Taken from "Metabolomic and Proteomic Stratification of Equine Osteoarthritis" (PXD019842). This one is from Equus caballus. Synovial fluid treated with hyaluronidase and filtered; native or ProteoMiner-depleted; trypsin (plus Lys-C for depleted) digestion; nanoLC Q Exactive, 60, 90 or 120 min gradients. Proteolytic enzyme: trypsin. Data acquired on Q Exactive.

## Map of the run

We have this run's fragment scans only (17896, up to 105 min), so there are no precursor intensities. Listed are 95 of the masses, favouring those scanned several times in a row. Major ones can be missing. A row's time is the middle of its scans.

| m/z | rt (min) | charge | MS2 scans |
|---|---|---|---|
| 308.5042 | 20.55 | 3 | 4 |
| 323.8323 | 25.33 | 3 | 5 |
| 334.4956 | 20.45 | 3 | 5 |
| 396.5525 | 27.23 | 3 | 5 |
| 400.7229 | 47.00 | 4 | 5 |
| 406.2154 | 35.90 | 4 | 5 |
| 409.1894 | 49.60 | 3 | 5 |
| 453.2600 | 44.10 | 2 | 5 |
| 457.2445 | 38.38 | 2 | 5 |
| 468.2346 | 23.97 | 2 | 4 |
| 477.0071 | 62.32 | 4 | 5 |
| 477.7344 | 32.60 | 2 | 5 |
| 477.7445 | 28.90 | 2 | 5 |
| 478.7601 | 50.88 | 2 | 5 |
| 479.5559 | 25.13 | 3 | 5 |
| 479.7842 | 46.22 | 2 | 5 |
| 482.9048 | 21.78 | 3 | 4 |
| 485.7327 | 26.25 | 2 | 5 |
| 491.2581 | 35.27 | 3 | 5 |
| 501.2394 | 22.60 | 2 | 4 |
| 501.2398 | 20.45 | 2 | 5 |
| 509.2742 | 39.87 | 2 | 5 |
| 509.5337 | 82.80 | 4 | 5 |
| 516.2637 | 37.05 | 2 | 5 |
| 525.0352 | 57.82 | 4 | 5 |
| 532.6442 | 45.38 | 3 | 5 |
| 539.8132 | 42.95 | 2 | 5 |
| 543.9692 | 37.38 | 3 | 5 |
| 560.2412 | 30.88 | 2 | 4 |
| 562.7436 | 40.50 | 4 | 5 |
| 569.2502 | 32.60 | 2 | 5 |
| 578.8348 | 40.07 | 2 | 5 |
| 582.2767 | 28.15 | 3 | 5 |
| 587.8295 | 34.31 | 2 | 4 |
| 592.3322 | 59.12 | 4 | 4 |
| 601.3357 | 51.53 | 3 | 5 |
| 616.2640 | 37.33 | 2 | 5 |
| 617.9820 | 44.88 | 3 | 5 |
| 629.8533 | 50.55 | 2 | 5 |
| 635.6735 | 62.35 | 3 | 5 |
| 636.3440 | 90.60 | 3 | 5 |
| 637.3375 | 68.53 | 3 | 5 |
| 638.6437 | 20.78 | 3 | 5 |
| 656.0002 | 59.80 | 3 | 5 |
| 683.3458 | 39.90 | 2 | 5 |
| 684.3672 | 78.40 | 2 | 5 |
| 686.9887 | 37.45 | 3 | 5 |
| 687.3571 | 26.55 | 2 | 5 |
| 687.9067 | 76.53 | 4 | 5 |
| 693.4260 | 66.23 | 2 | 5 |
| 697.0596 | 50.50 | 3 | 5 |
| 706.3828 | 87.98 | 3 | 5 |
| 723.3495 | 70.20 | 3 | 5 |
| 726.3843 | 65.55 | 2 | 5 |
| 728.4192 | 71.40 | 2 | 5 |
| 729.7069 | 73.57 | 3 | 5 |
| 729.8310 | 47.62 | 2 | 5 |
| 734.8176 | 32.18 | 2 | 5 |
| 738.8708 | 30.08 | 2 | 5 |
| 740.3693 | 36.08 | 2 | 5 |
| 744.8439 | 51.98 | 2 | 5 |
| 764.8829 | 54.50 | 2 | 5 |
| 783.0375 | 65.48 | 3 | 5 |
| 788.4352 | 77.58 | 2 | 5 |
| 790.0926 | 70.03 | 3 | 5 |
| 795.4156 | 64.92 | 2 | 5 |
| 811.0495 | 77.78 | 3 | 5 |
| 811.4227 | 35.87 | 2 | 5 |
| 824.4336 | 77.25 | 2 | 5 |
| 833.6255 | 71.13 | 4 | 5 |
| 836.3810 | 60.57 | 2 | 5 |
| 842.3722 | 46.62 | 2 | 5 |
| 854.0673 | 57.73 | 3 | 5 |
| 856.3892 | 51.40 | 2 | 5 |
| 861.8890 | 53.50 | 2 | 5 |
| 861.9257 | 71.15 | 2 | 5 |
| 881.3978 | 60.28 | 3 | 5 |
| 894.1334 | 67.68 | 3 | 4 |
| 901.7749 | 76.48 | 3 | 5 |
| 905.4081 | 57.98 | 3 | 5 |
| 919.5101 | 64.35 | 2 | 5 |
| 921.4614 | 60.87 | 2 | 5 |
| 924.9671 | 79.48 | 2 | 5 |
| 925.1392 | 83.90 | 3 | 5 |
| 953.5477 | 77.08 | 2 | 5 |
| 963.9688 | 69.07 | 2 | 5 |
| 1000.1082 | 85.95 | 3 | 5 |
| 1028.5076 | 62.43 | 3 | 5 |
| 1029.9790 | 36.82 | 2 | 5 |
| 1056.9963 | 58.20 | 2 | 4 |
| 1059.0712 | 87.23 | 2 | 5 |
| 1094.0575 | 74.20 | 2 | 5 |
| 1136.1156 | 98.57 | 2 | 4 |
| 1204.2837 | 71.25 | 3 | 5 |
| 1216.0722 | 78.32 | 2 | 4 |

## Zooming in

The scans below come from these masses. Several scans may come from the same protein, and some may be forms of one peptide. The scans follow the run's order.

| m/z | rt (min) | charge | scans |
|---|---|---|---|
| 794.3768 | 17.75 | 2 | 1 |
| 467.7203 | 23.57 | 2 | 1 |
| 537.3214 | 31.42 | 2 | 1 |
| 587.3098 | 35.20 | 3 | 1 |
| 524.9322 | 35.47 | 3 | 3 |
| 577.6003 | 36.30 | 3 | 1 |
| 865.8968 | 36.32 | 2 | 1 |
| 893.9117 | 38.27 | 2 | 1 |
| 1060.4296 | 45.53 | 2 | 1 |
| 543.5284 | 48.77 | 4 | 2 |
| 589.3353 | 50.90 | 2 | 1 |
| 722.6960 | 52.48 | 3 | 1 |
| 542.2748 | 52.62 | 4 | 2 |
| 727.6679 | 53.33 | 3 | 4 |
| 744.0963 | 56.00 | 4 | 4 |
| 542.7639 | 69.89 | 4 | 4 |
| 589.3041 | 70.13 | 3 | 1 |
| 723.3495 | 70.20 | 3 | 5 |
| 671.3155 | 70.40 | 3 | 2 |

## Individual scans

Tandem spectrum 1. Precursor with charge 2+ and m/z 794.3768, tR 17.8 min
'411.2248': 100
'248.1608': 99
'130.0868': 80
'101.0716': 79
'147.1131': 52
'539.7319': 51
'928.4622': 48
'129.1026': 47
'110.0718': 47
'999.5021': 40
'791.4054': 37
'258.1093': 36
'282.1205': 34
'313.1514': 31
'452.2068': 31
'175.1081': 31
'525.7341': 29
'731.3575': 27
Peak assignments:
y1 +K 147.1131
y2 +T 248.1608
y3 +Y 411.2248
y7 791.4054
y8 +H 928.4622
y9 +A 999.5021
b10^2 539.7319
y1-18 129.1026
y1-17 130.0868
b3-18 313.1514
a2 175.1081
int QE 258.1093
int HGS 282.1205
Imm-Q 101.0716
Imm-H 110.0718
Leading candidate: TTQEEAHGSHVYTK
How sure: high

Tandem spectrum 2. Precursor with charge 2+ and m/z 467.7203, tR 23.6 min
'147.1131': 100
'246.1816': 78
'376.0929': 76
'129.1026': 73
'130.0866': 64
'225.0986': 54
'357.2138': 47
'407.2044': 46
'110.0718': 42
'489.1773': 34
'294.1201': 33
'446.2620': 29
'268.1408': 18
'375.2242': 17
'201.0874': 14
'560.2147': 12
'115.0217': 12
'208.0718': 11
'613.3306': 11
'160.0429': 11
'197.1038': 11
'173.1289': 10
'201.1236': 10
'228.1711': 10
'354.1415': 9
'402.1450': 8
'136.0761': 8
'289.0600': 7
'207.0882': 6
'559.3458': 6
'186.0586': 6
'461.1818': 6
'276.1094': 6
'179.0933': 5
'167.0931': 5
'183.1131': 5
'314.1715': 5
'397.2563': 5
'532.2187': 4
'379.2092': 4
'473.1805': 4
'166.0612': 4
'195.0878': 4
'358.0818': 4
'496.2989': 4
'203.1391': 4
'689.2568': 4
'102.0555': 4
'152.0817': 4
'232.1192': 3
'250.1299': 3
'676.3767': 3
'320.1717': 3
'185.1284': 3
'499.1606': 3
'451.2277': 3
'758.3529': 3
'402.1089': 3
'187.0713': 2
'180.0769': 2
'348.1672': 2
Peak assignments:
y1 +K 147.1131
y2 +V 246.1816
y3 +E 375.2242
y4 +A 446.2620
y5 +I 559.3458
b2 +SH 225.0986
b3 +C[+47.9847] 376.0929
b4 +I 489.1773
b5 +A 560.2147
b6 +E 689.2568
y1-18 129.1026
y1-17 130.0866
y2-18 228.1711
y3-18 357.2138
b2-18 207.0882
b3-18 358.0818
a2 197.1038
a4 461.1818
a5 532.2187
int IA 185.1284
int AE 201.0874
int HC[+47.9847] 289.0600
int IAE 314.1715
int HC[+47.9847]I 402.1450
int HC[+47.9847]IA 473.1805
Imm-E 102.0555
Imm-H 110.0718
Leading candidate: SHC[+47.9847]IAEVK
How sure: fairly high

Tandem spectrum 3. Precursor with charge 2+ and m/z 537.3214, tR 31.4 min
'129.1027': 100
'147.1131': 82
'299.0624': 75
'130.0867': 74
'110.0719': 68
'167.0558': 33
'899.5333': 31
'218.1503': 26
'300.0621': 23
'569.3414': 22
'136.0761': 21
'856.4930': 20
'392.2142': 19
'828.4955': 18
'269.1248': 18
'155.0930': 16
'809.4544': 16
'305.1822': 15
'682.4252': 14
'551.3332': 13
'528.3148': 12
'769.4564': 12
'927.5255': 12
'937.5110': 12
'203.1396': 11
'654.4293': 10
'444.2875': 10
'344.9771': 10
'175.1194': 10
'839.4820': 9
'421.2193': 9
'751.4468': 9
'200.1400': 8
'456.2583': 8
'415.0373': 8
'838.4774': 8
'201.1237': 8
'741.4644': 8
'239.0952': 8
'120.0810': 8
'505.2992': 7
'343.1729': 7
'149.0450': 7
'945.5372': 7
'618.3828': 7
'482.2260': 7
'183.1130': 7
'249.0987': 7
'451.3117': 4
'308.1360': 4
Peak assignments:
y1 +K 147.1131
y2 +A 218.1503
y3 +S 305.1822
y4 +S 392.2142
y5 +L 505.2992
y6 +L 618.3828
y8^2 +RI 444.2875
b2 +[+57.0215]-ER 343.1729
b3 +I 456.2583
b4 +L 569.3414
b5 +L 682.4252
b6 +S 769.4564
b7 +S 856.4930
b8 +A 927.5255
y1-18 129.1027
y1-17 130.0867
y2-18 200.1400
y2-17 201.1237
b4-18 551.3332
b6-18 751.4468
b7-18 838.4774
a5 654.4293
a6 741.4644
a7 828.4955
a8 899.5333
parent-18^2 528.3148
Leading candidate: [+57.0215]-ERILLSSAK
How sure: medium
Also possible: E[+57.0215]RILLSSAK, very low

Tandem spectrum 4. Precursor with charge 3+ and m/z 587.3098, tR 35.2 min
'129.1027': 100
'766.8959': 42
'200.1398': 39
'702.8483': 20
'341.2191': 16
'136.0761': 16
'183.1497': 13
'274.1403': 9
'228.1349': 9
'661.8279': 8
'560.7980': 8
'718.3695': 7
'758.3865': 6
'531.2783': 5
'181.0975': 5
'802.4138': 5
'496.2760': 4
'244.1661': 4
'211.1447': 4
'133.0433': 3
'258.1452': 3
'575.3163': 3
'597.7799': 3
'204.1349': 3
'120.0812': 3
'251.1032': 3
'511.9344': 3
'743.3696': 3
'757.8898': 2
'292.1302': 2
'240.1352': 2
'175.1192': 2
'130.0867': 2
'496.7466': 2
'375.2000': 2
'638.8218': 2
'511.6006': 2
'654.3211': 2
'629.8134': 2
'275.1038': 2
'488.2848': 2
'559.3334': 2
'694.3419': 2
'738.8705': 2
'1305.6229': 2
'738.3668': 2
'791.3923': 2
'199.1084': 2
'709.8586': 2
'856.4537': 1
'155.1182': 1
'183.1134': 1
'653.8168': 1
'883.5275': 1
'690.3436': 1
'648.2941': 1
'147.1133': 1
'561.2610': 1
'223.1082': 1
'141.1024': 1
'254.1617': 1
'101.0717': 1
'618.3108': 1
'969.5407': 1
Peak assignments:
y1 +K 147.1133
y5 559.3334
y8^2 +FRE 496.2760
y9^2 +E 560.7980
y10^2 +D 618.3108
y11^2 +S 661.8279
y12^2 +L 718.3695
y13^2 +P 766.8959
y13^3 511.6006
y14^2 +A 802.4138
b2 +[+57.0215]-VA 228.1349
b11^2 629.8134
y1-17 130.0867
y2-17 258.1452
y11-17 1305.6229
y12-17^2 709.8586
y13-18^2 757.8898
y13-17^2 758.3865
a1 129.1027
a2 200.1398
int PL-28 183.1497
int PL 211.1447
Imm-Q 101.0717
Imm-F 120.0812
y13^3+i 511.9344
Leading candidate: [+57.0215]-VAPLSDEFREGARQK
How sure: fairly high

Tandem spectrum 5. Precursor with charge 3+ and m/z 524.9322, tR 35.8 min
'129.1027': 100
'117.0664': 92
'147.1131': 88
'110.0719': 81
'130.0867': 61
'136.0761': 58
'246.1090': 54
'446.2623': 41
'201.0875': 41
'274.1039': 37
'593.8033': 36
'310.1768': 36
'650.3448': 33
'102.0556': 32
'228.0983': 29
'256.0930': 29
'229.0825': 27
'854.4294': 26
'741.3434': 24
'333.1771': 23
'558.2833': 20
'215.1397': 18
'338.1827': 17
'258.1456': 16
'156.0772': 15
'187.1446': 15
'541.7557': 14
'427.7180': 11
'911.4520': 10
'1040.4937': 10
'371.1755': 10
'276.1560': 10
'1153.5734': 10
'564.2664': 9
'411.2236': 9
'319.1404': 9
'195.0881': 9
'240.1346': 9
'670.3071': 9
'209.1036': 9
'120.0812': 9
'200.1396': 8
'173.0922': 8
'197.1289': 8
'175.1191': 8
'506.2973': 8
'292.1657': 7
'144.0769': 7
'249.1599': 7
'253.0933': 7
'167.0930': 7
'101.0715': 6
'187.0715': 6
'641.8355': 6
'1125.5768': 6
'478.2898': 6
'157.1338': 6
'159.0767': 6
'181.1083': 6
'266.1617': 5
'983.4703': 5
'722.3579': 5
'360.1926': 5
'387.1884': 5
Peak assignments:
y1 +K 147.1131
y2 +E 276.1560
y3 +G 333.1771
y3^2 167.0930
y4 +L 446.2623
y9^2 558.2833
y10^2 +A 593.8033
y11^2 +I 650.3448
b2 +[+57.0215]-SE 274.1039
b3 +I 387.1884
b9^2 564.2664
y1-18 129.1027
y1-17 130.0867
y2-18 258.1456
y11-17^2 641.8355
b2-18 256.0930
a1 117.0664
a2 246.1090
int GE-28 159.0767
int AH-28 181.1083
int GE 187.0715
int AH 209.1036
int IAHR 478.2898
Imm-E 102.0556
Imm-H 110.0719
Imm-F 120.0812
Leading candidate: [+57.0215]-SEIAHRFNDLGEK
How sure: medium
Also possible: SE[+57.0215]IAHRFNDLGEK, very low

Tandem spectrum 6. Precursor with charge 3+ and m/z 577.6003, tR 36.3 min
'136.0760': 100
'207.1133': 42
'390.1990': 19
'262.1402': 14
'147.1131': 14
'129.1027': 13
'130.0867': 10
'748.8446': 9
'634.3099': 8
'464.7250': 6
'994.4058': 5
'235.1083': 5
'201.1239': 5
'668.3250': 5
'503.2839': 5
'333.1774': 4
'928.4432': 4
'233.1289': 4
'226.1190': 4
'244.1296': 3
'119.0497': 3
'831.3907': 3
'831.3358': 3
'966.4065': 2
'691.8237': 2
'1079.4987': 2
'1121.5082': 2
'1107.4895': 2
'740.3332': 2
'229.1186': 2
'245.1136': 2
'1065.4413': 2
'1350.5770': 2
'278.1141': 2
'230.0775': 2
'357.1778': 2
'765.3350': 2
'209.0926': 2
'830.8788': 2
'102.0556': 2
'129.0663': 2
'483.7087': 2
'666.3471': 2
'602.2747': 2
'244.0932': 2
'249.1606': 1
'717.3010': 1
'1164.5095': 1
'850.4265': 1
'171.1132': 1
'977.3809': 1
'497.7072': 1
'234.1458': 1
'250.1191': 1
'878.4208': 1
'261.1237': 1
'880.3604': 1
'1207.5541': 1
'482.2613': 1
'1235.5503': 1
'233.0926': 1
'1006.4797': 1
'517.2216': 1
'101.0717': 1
Peak assignments:
y1 +K 147.1131
y2 +D 262.1402
y3 +A 333.1774
y4 +G 390.1990
y5 +I 503.2839
y6 +Y 666.3471
y11^2 634.3099
y12^2 +D 691.8237
y13^2 +N 748.8446
b2 +AY 235.1083
b7 880.3604
b9 +AN 1065.4413
y1-18 129.1027
y1-17 130.0867
y2-18 244.1296
y2-17 245.1136
y13-17^2 740.3332
a2 207.1133
int GA-28 101.0717
int GA 129.0663
int IG 171.1132
int ND 230.0775
int GAD 244.0932
int YN-28 250.1191
int YN 278.1141
int IGAD 357.1778
int NDMR 517.2216
Imm-E 102.0556
Imm-Y 136.0760
Leading candidate: AYNDMREANYIGADK
How sure: medium
Also possible: AYNDMRENAYIGADK, very low

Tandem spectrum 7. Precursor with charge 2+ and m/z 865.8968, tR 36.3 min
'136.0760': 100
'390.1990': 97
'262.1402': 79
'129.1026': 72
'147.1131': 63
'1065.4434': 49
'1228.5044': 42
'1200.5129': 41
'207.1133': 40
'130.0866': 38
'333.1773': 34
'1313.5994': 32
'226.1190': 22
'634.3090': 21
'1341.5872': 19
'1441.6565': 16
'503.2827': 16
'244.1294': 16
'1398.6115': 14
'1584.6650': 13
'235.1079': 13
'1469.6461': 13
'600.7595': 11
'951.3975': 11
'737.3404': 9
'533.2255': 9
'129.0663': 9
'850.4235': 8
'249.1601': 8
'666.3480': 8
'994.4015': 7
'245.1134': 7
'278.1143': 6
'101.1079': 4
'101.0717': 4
Peak assignments:
y1 +K 147.1131
y2 +D 262.1402
y3 +A 333.1773
y4 +G 390.1990
y5 +I 503.2827
y6 +Y 666.3480
y11^2 634.3090
b2 +AY 235.1079
b8 951.3975
b9 +N 1065.4434
b9^2 533.2255
b10 +Y 1228.5044
b11 +I 1341.5872
b12 +G 1398.6115
b13 +A 1469.6461
b14 +D 1584.6650
y1-18 129.1026
y1-17 130.0866
y2-18 244.1294
y2-17 245.1134
a2 207.1133
a10 1200.5129
a11 1313.5994
a13 1441.6565
int GA-28 101.0717
int GA 129.0663
int YN 278.1143
Imm-K 101.1079
Imm-Y 136.0760
Leading candidate: AYNDMREANYIGADK
How sure: high

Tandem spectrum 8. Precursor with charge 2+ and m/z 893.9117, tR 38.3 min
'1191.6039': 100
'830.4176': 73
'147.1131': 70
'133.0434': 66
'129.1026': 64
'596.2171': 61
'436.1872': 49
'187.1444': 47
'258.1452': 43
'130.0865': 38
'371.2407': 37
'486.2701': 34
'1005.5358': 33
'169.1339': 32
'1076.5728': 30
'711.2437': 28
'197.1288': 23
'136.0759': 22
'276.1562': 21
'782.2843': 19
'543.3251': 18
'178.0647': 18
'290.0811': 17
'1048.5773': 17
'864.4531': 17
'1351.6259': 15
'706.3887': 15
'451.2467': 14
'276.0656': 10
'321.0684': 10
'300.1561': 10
Peak assignments:
y1 +K 147.1131
y2 +E 276.1562
y3 +C[+57.0215] 436.1872
y4 +C[+57.0215] 596.2171
y5 +D 711.2437
y6 +A 782.2843
b3 +TLR 371.2407
b5 +AT 543.3251
b6 +Y 706.3887
b9 +GEL 1005.5358
b10 +A 1076.5728
b11 +D 1191.6039
b12 +C[+57.0215] 1351.6259
y1-18 129.1026
y1-17 130.0865
y2-18 258.1452
b2-18 197.1288
a2 187.1444
a10 1048.5773
int DC[+57.0215] 276.0656
int C[+57.0215]E 290.0811
int GEL 300.1561
int C[+57.0215]C[+57.0215] 321.0684
Imm-C(cam) 133.0434
Imm-Y 136.0759
Leading candidate: TLRATYGELADC[+57.0215]C[+57.0215]EK
How sure: high

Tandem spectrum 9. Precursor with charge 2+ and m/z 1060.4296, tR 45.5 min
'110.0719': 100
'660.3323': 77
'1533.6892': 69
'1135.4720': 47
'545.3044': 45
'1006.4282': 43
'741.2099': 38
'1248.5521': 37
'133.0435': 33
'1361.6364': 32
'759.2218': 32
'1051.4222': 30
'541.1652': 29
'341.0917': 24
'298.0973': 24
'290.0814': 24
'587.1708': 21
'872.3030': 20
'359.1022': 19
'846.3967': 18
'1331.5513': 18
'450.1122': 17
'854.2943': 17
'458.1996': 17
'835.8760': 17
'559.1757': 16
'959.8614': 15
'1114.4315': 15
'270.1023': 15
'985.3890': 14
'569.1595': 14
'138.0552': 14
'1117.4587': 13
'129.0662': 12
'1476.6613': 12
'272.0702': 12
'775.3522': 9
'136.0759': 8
Peak assignments:
y5 545.3044
y6 +D 660.3323
y7 +D 775.3522
y8 +A 846.3967
y9 +C[+57.0215] 1006.4282
y10 +E 1135.4720
y11 +L 1248.5521
y12 +L 1361.6364
y13 +D 1476.6613
y14 +G 1533.6892
y15^2 +H 835.8760
b2 +EC[+57.0215] 290.0814
b3 +C[+57.0215] 450.1122
b4 +H 587.1708
b6 +GD 759.2218
b7 +L 872.3030
b8 +L 985.3890
b9 +E 1114.4315
y10-18 1117.4587
b2-18 272.0702
b4-18 569.1595
b6-18 741.2099
b7-18 854.2943
a4 559.1757
parent-18^2 1051.4222
int C[+57.0215]H-28 270.1023
int C[+57.0215]H 298.0973
int ADDR 458.1996
Imm-H 110.0719
Imm-C(cam) 133.0435
Leading candidate: EC[+57.0215]C[+57.0215]HGDLLEC[+57.0215]ADDRADLA
How sure: high

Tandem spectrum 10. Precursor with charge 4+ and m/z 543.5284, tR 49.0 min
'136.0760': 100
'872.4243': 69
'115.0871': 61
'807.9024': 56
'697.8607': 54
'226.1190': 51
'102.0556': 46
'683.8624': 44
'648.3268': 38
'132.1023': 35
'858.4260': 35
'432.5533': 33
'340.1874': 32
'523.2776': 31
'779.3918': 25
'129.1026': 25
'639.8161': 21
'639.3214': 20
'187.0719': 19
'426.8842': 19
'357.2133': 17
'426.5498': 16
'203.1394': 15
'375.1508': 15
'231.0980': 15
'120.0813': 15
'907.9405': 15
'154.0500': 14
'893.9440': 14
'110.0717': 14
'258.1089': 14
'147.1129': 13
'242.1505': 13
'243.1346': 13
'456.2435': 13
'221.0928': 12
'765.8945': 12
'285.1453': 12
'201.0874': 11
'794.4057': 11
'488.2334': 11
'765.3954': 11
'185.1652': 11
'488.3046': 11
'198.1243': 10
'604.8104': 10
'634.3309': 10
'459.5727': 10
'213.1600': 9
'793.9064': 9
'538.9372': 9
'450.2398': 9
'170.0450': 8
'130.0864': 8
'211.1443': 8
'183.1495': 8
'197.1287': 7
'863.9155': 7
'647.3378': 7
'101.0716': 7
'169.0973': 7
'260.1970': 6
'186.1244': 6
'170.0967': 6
Peak assignments:
y1 +I 132.1023
y3 +PQ 357.2133
b9^2 523.2776
b10^2 +Y 604.8104
b11^2 +S 648.3268
b11^3 432.5533
b12^2 +V 697.8607
b13^2 +Y 779.3918
b14^2 +G 807.9024
b14^3 538.9372
b15^2 +E 872.4243
b16^2 +A 907.9405
y2-18 242.1505
y2-17 243.1346
y3-17 340.1874
b11-18^2 639.3214
b11-17^2 639.8161
b15-17^2 863.9155
int PA 169.0973
int GE 187.0719
int PQ-28 198.1243
int EA 201.0874
int YG 221.0928
int PQ 226.1190
int GEA 258.1089
Imm-Q 101.0716
Imm-E 102.0556
Imm-H 110.0717
Imm-Y 136.0760
Leading candidate: C[+57.0215]PGRRPAIHYSVYGEAPQI
How sure: high

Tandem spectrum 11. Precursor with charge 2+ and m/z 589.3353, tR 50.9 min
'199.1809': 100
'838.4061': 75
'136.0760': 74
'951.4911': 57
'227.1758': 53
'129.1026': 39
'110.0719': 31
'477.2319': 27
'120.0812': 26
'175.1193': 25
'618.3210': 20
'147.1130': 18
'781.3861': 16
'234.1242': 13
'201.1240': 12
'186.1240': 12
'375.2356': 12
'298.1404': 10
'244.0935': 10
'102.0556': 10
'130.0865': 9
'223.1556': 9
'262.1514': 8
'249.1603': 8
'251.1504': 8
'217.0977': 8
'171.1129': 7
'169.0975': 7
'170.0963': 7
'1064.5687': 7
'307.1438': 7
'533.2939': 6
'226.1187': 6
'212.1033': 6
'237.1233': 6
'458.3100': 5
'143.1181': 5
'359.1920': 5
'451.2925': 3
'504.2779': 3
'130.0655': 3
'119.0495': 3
Peak assignments:
y1 +R 175.1193
y2 +S 262.1514
y3 +I 375.2356
y4 +E 504.2779
y5 +N 618.3210
y6 +Y 781.3861
y7 +G 838.4061
y8 +L 951.4911
y9 +L 1064.5687
b2 +LL 227.1758
a2 199.1809
int LG-28 143.1181
int LG 171.1129
int IS 201.1240
int NE 244.0935
Imm-E 102.0556
Imm-Y 136.0760
Leading candidate: LLLGYNEISR
How sure: high

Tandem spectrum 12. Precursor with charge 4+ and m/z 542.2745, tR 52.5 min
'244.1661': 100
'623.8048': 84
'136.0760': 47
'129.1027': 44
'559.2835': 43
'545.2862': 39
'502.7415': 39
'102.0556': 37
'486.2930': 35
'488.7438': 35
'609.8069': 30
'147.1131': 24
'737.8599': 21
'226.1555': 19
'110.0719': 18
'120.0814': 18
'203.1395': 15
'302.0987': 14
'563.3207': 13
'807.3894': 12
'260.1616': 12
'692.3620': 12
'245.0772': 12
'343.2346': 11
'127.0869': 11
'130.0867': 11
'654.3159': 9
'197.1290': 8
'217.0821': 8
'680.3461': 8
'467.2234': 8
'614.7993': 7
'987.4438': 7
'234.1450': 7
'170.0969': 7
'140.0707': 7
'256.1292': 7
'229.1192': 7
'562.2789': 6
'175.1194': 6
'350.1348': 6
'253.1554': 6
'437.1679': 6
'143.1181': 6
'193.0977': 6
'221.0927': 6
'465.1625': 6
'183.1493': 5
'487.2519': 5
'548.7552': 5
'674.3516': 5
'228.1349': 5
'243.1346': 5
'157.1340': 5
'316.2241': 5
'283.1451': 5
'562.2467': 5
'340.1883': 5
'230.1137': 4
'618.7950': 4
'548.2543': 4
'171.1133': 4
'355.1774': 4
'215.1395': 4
Peak assignments:
y1 +K 147.1131
y2 +P 244.1661
y3 +V 343.2346
y5 +GY 563.3207
y6 +E 692.3620
y7 +D 807.3894
b7^2 467.2234
b8^2 +A 502.7415
b9^2 +L 559.2835
b10^2 +E 623.8048
b11^2 +L 680.3461
b12^2 +D 737.8599
y1-18 129.1027
y1-17 130.0867
y2-18 226.1555
y6-18 674.3516
b8-17 987.4438
b10-18^2 614.7993
a1 102.0556
int GY-28 193.0977
int VP 197.1290
int LE-28 215.1395
int DE-28 217.0821
int GY 221.0927
int LD 229.1192
int LE 243.1346
int DE 245.0772
int DEG 302.0987
int EGY 350.1348
int DEGY 465.1625
Imm-F 120.0814
Imm-Y 136.0760
Leading candidate: ERRPC[+57.0215]FSALELDEGYVPK
How sure: high

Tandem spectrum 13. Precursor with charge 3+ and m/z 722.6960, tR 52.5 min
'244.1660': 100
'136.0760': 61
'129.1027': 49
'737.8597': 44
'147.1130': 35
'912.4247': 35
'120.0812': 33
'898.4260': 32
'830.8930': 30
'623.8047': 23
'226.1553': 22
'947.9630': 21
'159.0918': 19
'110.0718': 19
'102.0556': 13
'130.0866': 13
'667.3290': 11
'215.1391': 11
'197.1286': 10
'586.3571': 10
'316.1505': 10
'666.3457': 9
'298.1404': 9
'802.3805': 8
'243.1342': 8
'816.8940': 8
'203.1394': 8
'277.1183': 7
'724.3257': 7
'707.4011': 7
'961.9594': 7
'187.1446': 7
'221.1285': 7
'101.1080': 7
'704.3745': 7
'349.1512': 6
Same neutral mass as scan 12, at another charge and at about the same time. Shared peaks include that scan's b10^2, b12^2, y1 and y2.
Peak assignments:
y1 +K 147.1130
y2 +P 244.1660
b10^2 623.8047
b12^2 +LD 737.8597
b13^2 +E 802.3805
b14^2 +G 830.8930
b15^2 +Y 912.4247
b16^2 +V 961.9594
y1-18 129.1027
y1-17 130.0866
y2-18 226.1553
a1 102.0556
int VP 197.1286
int LE-28 215.1391
int LE 243.1342
Imm-K 101.1080
Imm-F 120.0812
Imm-Y 136.0760
Leading candidate: ERRPC[+57.0215]FSALELDEGYVPK
How sure: fairly high

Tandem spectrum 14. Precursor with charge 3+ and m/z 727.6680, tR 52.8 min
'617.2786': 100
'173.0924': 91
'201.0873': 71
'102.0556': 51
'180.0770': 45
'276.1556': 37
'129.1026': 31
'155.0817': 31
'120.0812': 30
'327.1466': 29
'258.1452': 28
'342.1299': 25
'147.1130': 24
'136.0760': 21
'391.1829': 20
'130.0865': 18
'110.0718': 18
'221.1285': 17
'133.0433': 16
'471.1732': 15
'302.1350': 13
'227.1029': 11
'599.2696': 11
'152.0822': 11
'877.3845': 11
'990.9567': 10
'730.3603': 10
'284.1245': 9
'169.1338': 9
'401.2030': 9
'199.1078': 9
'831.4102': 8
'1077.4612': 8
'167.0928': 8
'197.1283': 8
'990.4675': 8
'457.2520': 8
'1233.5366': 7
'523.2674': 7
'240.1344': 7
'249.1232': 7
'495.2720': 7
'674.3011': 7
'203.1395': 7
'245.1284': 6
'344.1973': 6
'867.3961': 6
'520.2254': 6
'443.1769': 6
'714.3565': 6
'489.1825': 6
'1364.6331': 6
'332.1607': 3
Peak assignments:
y1 +K 147.1130
y2 +E 276.1556
y3 +D 391.1829
y4 +E 520.2254
y5 +P 617.2786
y6 +L 730.3603
y7 +T 831.4102
y16^2 990.9567
b2 +AE 201.0873
b3 +T 302.1350
b9 1077.4612
y1-18 129.1026
y1-17 130.0865
y2-18 258.1452
y5-18 599.2696
b3-18 284.1245
a2 173.0924
int PE-28 199.1078
int TF-28 221.1285
int PE 227.1029
int TF 249.1232
int PED 342.1299
int PEDE 471.1732
Imm-E 102.0556
Imm-H 110.0718
Imm-F 120.0812
Imm-C(cam) 133.0433
Leading candidate: AETFTFH[+57.0215]ADIC[+57.0215]TLPEDEK
How sure: medium
Also possible: AETFTFHAD[+57.0215]IC[+57.0215]TLPEDEK, very low

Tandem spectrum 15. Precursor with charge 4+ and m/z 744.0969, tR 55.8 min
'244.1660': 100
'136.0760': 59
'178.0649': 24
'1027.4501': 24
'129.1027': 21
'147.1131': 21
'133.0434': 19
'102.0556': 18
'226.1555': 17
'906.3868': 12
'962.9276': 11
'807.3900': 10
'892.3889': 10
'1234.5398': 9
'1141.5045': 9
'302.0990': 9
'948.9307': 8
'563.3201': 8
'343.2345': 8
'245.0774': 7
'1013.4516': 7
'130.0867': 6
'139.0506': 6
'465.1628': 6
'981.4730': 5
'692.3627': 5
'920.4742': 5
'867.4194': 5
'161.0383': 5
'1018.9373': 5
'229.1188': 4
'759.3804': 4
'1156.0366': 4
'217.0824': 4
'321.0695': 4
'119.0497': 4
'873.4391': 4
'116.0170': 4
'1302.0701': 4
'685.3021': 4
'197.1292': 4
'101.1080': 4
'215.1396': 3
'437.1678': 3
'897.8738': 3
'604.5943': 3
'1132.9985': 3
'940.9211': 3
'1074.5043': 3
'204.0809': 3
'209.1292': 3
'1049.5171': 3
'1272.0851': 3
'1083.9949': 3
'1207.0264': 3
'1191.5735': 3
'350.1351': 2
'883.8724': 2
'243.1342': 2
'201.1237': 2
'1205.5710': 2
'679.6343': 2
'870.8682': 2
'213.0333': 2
Compared with scan 12, the neutral mass is about 807.29 Da heavier. Shared peaks include that scan's y1, y2, y3, y5, y6 and y7. Shifted by that mass, divided by the ion's charge: that scan's b7^2 to 870.8682 (b14^2 here), b8^2 to 906.3868 (b15^2 here), b9^2 to 962.9276 (b16^2 here), b10^2 to 1027.4501 (b17^2 here), b11^2 to 1083.9949 (b18^2 here).
Peak assignments:
y1 +K 147.1131
y2 +P 244.1660
y3 +V 343.2345
y5 +GY 563.3201
y6 +E 692.3627
y7 +D 807.3900
y8 +L 920.4742
y9 +E 1049.5171
b2 +C[+57.0215]C[+57.0215] 321.0695
b14^2 870.8682
b15^2 +A 906.3868
b15^3 604.5943
b16^2 +L 962.9276
b17^2 +E 1027.4501
b17^3 685.3021
b18^2 +L 1083.9949
b19^2 +D 1141.5045
b21^2 +EG 1234.5398
y1-18 129.1027
y1-17 130.0867
y2-18 226.1555
b15-17^2 897.8738
b17-17^2 1018.9373
b19-17^2 1132.9985
a1 133.0434
int VP 197.1292
int SL 201.1237
int LE-28 215.1396
int TD 217.0824
int LD 229.1188
int LE 243.1342
int DE 245.0774
int DEG 302.0990
int EGY 350.1351
int DEGY 465.1628
Imm-K 101.1080
Imm-E 102.0556
Imm-Y 136.0760
Leading candidate: C[+57.0215]C[+57.0215]TDSLAERRPC[+57.0215]FSALELDEGYVPK
How sure: high

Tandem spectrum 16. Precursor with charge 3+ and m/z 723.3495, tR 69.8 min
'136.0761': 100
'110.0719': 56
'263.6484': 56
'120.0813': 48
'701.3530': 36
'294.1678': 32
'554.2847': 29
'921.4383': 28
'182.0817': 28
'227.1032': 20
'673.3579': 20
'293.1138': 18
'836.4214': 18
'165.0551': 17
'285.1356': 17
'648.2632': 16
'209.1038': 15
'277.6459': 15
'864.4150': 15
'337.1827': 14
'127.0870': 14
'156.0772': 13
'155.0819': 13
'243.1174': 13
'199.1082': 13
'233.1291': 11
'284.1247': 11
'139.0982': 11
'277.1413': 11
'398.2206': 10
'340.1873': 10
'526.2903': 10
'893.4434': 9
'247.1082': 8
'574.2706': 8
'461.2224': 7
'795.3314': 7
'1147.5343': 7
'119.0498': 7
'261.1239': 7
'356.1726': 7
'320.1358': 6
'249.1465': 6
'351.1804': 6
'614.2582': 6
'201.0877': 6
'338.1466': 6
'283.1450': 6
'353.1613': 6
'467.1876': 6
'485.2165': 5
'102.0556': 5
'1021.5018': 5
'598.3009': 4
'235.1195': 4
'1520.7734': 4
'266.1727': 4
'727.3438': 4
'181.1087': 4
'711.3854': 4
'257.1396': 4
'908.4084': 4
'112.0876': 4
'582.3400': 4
Peak assignments:
y1 +Y 182.0817
y5 648.2632
y6 +F 795.3314
y7 +L 908.4084
y8 +L 1021.5018
b2 +RH 294.1678
b4 +PY 554.2847
b4^2 277.6459
b5 +F 701.3530
b5^2 351.1804
b6 +Y 864.4150
b7 +G 921.4383
b7^2 461.2224
b9 +PE 1147.5343
b9^2 574.2706
b12 +LLF 1520.7734
y2-18 293.1138
b2-17 277.1413
a2 266.1727
a4 526.2903
a5 673.3579
a6 836.4214
a7 893.4434
int GP-28 127.0870
int GP 155.0819
int HA-28 181.1087
int PE-28 199.1082
int AE 201.0877
int HA 209.1038
int PE 227.1032
int PY-28 233.1291
int HP 235.1195
int FH-28 257.1396
int PY 261.1239
int GPE 284.1247
int FH 285.1356
int HAE-18 320.1358
int HAE 338.1466
int PEL 340.1873
int FHA 356.1726
int LFH 398.2206
int HAEE 467.1876
int FHAE 485.2165
Imm-E 102.0556
Imm-H 110.0719
Imm-R-17 112.0876
Imm-F 120.0813
Imm-Y 136.0761
Leading candidate: RHPYFYGPELLFHAEEY
How sure: high

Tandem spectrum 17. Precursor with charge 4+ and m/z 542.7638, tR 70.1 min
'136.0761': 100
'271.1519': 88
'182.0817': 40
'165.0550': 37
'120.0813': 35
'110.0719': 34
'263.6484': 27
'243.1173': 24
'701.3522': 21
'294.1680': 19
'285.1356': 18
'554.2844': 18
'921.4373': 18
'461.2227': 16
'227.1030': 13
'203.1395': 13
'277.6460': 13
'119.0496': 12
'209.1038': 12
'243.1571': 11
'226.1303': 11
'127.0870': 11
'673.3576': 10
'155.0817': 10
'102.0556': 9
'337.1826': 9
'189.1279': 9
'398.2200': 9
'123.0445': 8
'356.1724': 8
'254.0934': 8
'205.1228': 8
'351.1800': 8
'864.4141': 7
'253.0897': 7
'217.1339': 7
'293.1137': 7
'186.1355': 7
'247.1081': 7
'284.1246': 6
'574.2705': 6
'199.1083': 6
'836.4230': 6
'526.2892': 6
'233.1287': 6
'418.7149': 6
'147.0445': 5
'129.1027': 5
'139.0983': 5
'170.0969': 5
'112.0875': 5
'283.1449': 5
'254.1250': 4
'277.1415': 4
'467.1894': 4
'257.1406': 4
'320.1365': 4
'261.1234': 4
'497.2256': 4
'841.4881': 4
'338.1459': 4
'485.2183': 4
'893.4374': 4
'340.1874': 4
The same neutral mass as scan 16, at another charge and at about the same time. The peaks in common include that scan's b4^2, b5, b5^2, b6, b7, b7^2, b9^2 and y1.
Peak assignments:
y1 +Y 182.0817
b2 +RH 294.1680
b4 +PY 554.2844
b4^2 277.6460
b5 +F 701.3522
b5^2 351.1800
b6 +Y 864.4141
b7 +G 921.4373
b7^2 461.2227
b9^2 +PE 574.2705
y2-18 293.1137
b2-17 277.1415
a4 526.2892
a5 673.3576
a6 836.4230
a7 893.4374
int GP-28 127.0870
int GP 155.0817
int PE-28 199.1083
int HA 209.1038
int PE 227.1030
int PY-28 233.1287
int FH-28 257.1406
int PY 261.1234
int GPE 284.1246
int FH 285.1356
int HAE-18 320.1365
int HAE 338.1459
int PEL 340.1874
int FHA 356.1724
int LFH 398.2200
int HAEE 467.1894
int FHAE 485.2183
Imm-E 102.0556
Imm-H 110.0719
Imm-R-17 112.0875
Imm-F 120.0813
Imm-Y 136.0761
Leading candidate: RHPYFYGPELLFHAEEY
How sure: fairly high

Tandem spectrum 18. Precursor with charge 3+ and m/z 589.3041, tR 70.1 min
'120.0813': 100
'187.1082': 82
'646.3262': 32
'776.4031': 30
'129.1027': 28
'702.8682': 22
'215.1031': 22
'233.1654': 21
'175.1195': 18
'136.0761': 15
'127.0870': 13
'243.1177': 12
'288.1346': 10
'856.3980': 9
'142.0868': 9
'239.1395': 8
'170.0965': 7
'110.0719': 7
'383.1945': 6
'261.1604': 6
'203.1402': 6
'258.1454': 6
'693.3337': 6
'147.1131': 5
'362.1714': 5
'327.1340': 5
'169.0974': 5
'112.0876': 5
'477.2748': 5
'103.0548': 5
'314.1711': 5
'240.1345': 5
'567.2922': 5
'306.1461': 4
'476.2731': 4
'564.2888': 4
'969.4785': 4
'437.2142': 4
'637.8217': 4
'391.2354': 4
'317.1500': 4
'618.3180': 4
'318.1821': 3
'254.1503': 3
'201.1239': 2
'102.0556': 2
Peak assignments:
y1 +R 175.1195
y6^2 437.2142
y8^2 +FL 567.2922
y10^2 +GT 646.3262
y11^2 +L 702.8682
y12^2 +F 776.4031
b2 +DV 215.1031
b3 +F 362.1714
y4-17 564.2888
y5-17 693.3337
y6-17 856.3980
y7-17 969.4785
a2 187.1082
int FL-28 233.1654
int FL 261.1604
int GTF-18 288.1346
int GTF 306.1461
int FLG 318.1821
Imm-E 102.0556
Imm-R-17 112.0876
Imm-F 120.0813
Imm-Y 136.0761
Leading candidate: DVFLGTFLYEYSRR
How sure: fairly high

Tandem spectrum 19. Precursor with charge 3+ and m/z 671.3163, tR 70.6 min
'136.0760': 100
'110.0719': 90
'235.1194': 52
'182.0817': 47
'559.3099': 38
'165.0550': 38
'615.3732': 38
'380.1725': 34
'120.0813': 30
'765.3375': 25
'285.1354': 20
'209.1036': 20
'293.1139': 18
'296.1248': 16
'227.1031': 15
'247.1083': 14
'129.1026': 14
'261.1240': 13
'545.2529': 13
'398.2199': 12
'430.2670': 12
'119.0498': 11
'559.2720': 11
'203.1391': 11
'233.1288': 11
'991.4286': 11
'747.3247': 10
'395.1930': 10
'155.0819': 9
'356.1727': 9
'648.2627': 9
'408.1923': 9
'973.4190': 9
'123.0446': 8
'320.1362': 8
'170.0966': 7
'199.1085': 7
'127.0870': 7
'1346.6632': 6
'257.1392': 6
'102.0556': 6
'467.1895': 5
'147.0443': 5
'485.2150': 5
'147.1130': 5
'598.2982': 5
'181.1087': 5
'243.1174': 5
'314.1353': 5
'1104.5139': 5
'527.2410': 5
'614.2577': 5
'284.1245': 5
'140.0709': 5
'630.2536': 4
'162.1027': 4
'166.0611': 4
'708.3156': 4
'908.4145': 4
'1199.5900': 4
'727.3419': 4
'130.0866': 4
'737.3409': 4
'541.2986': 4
Relative to scan 17, the neutral mass is about 156.10 Da lighter. The peaks in common include scan 17's y1. Shifted by that mass: scan 17's b5 to 545.2529 (b4 here), b6 to 708.3156 (b5 here), b7 to 765.3375 (b6 here).
Peak assignments:
y1 +Y 182.0817
y5 648.2627
y7 +LF 908.4145
b2 +HP 235.1194
b4 +YF 545.2529
b5 +Y 708.3156
b6 +G 765.3375
b8 +PE 991.4286
b9 +L 1104.5139
y2-18 293.1139
y5-18 630.2536
b3-18 380.1725
b4-18 527.2410
b6-18 747.3247
b8-18 973.4190
b10-18 1199.5900
b11-18 1346.6632
a6 737.3409
int GP-28 127.0870
int GP 155.0819
int HA-28 181.1087
int PE-28 199.1085
int HA 209.1036
int PE 227.1031
int PY-28 233.1288
int FH-28 257.1392
int PY 261.1240
int GPE 284.1245
int FH 285.1354
int FHA 356.1727
int LFH 398.2199
int PYF 408.1923
int HAEE 467.1895
int FHAE 485.2150
Imm-E 102.0556
Imm-H 110.0719
Imm-F 120.0813
Imm-Y 136.0760
Leading candidate: HPYFYGPELLFHAEEY
How sure: high

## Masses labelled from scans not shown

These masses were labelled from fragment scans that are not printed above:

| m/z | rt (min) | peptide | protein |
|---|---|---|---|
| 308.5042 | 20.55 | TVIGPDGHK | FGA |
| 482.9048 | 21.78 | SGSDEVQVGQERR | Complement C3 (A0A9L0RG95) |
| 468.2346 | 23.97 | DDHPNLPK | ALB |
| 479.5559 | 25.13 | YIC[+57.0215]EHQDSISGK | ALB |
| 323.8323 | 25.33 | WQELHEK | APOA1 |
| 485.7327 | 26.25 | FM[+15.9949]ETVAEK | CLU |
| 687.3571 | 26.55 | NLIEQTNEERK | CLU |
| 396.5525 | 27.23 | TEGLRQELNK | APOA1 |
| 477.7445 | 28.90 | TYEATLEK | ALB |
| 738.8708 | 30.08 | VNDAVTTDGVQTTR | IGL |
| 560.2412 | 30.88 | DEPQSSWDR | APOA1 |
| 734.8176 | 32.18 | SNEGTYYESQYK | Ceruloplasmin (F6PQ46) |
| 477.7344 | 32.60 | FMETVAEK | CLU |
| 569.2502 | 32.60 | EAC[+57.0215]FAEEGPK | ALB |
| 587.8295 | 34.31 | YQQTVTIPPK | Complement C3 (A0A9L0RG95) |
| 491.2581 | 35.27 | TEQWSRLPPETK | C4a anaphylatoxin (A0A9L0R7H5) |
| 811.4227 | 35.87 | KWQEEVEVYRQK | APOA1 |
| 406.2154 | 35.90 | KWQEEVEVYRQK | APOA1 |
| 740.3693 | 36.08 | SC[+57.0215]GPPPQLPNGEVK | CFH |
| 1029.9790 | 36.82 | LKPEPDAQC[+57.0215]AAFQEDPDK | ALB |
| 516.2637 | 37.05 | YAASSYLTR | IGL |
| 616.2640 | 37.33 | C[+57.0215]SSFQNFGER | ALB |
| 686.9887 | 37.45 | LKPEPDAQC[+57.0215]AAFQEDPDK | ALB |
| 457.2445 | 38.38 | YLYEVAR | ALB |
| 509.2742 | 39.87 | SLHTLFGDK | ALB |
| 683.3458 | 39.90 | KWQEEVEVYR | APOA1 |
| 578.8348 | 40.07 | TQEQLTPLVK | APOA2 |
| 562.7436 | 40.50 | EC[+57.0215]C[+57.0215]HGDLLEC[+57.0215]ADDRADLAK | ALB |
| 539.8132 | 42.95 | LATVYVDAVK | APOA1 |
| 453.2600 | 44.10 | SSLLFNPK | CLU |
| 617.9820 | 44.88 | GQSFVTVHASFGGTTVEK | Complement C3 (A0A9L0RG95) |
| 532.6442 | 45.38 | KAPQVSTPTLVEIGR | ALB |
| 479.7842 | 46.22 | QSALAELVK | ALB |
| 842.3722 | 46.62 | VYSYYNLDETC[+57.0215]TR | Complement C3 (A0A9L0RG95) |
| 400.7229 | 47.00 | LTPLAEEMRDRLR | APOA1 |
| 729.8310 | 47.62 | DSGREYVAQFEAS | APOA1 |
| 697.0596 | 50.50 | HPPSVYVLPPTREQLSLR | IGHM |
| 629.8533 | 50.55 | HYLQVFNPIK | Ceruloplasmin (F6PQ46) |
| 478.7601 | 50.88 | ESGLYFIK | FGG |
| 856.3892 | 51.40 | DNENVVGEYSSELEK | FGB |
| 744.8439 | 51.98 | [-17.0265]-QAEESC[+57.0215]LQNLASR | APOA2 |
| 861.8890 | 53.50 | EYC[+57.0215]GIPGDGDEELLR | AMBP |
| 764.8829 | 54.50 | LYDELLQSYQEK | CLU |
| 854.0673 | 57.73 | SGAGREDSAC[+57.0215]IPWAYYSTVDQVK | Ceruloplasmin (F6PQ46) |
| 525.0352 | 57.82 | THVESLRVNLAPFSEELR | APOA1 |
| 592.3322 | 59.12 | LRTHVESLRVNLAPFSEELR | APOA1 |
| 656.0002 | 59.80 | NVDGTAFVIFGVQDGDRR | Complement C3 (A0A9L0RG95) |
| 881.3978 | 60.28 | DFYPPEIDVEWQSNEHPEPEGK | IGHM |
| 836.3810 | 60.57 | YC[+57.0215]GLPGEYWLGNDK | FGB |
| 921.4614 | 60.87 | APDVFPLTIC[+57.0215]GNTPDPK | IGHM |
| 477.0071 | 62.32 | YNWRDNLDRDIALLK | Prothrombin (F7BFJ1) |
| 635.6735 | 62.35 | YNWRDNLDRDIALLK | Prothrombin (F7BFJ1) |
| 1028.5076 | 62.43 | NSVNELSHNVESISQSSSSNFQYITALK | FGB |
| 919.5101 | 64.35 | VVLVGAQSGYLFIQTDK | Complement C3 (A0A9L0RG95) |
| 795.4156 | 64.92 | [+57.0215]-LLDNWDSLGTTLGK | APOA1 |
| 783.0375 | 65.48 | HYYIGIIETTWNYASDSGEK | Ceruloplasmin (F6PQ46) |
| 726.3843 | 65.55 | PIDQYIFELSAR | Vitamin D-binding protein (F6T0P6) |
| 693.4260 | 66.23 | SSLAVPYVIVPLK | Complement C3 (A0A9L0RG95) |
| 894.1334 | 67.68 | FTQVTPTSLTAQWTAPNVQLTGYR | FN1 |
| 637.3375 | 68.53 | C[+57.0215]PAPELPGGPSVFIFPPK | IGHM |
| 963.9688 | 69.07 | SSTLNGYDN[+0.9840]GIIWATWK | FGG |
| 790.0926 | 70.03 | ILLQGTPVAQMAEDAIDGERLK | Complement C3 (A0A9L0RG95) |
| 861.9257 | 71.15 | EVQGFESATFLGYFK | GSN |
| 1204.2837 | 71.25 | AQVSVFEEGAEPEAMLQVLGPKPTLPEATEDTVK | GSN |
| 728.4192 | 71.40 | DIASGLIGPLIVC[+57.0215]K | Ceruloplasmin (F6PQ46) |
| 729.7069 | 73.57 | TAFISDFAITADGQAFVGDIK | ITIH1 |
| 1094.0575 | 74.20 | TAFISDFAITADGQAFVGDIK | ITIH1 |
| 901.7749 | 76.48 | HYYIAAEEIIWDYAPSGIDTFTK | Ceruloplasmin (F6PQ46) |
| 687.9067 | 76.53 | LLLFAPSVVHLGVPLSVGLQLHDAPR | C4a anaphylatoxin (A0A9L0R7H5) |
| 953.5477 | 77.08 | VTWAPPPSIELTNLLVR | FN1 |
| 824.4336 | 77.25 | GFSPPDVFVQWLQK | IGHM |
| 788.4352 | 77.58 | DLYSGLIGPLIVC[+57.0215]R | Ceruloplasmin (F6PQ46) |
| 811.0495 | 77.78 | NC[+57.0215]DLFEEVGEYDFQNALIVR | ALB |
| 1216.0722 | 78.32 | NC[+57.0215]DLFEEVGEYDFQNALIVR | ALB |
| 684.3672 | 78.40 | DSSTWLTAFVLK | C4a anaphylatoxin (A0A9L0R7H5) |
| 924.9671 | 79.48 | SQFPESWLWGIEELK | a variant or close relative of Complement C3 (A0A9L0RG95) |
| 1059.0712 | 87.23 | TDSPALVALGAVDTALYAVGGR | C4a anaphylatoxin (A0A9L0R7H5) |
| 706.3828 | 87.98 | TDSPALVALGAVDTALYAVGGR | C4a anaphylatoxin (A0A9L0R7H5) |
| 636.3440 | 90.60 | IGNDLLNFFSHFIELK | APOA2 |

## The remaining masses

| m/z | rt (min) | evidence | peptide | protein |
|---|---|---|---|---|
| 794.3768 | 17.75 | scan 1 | TTQEEAHGSHVYTK | A2M |
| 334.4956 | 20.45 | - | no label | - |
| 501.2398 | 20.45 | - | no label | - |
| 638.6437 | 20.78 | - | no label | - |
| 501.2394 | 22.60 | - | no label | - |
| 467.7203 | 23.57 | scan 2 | SHC[+47.9847]IAEVK | ALB |
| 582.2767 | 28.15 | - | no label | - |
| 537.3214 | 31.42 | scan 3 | [+57.0215]-ERILLSSAK (site uncertain) | ALB |
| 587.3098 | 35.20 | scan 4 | [+57.0215]-VAPLSDEFREGARQK | APOA1 |
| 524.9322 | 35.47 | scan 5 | [+57.0215]-SEIAHRFNDLGEK (uncertain) | ALB, if the peptide is right |
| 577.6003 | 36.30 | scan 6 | AYNDMREANYIGADK (uncertain) | SAA1, if the peptide is right |
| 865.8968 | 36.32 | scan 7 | AYNDMREANYIGADK | SAA1 |
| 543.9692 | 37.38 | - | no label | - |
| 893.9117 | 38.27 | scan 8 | TLRATYGELADC[+57.0215]C[+57.0215]EK | ALB |
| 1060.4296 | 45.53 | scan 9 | EC[+57.0215]C[+57.0215]HGDLLEC[+57.0215]ADDRADLA | ALB |
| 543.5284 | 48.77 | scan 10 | C[+57.0215]PGRRPAIHYSVYGEAPQI | SMB domain-containing protein (F6VTD3) |
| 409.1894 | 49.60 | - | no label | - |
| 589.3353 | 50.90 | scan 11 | LLLGYNEISR | OMD |
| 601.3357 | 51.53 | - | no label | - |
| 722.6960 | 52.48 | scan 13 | ERRPC[+57.0215]FSALELDEGYVPK | ALB |
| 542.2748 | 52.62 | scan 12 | ERRPC[+57.0215]FSALELDEGYVPK | ALB |
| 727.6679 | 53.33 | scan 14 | AETFTFH[+57.0215]ADIC[+57.0215]TLPEDEK (uncertain) | ALB, if the peptide is right |
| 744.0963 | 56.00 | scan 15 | C[+57.0215]C[+57.0215]TDSLAERRPC[+57.0215]FSALELDEGYVPK | ALB |
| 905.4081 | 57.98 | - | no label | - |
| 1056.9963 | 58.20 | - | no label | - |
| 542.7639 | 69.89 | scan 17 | RHPYFYGPELLFHAEEY | ALB |
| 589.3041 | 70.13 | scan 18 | DVFLGTFLYEYSRR | ALB |
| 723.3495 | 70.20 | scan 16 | RHPYFYGPELLFHAEEY | ALB |
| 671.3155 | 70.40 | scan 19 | HPYFYGPELLFHAEEY | ALB |
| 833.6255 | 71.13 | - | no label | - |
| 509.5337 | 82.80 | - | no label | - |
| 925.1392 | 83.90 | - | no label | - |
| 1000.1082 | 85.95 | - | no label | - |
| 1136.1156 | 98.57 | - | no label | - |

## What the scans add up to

- Scans 2, 3, 8, 9, 12, 13, 15, 16, 17, 18 and 19: 9 peptides of Albumin (ALB, P35747). These scans cover residues 103-117, 168-184, 210-218, 267-284, 310-317, 347-360 and 499-523 of its 607 residues. Scans 5 and 14 may belong here too.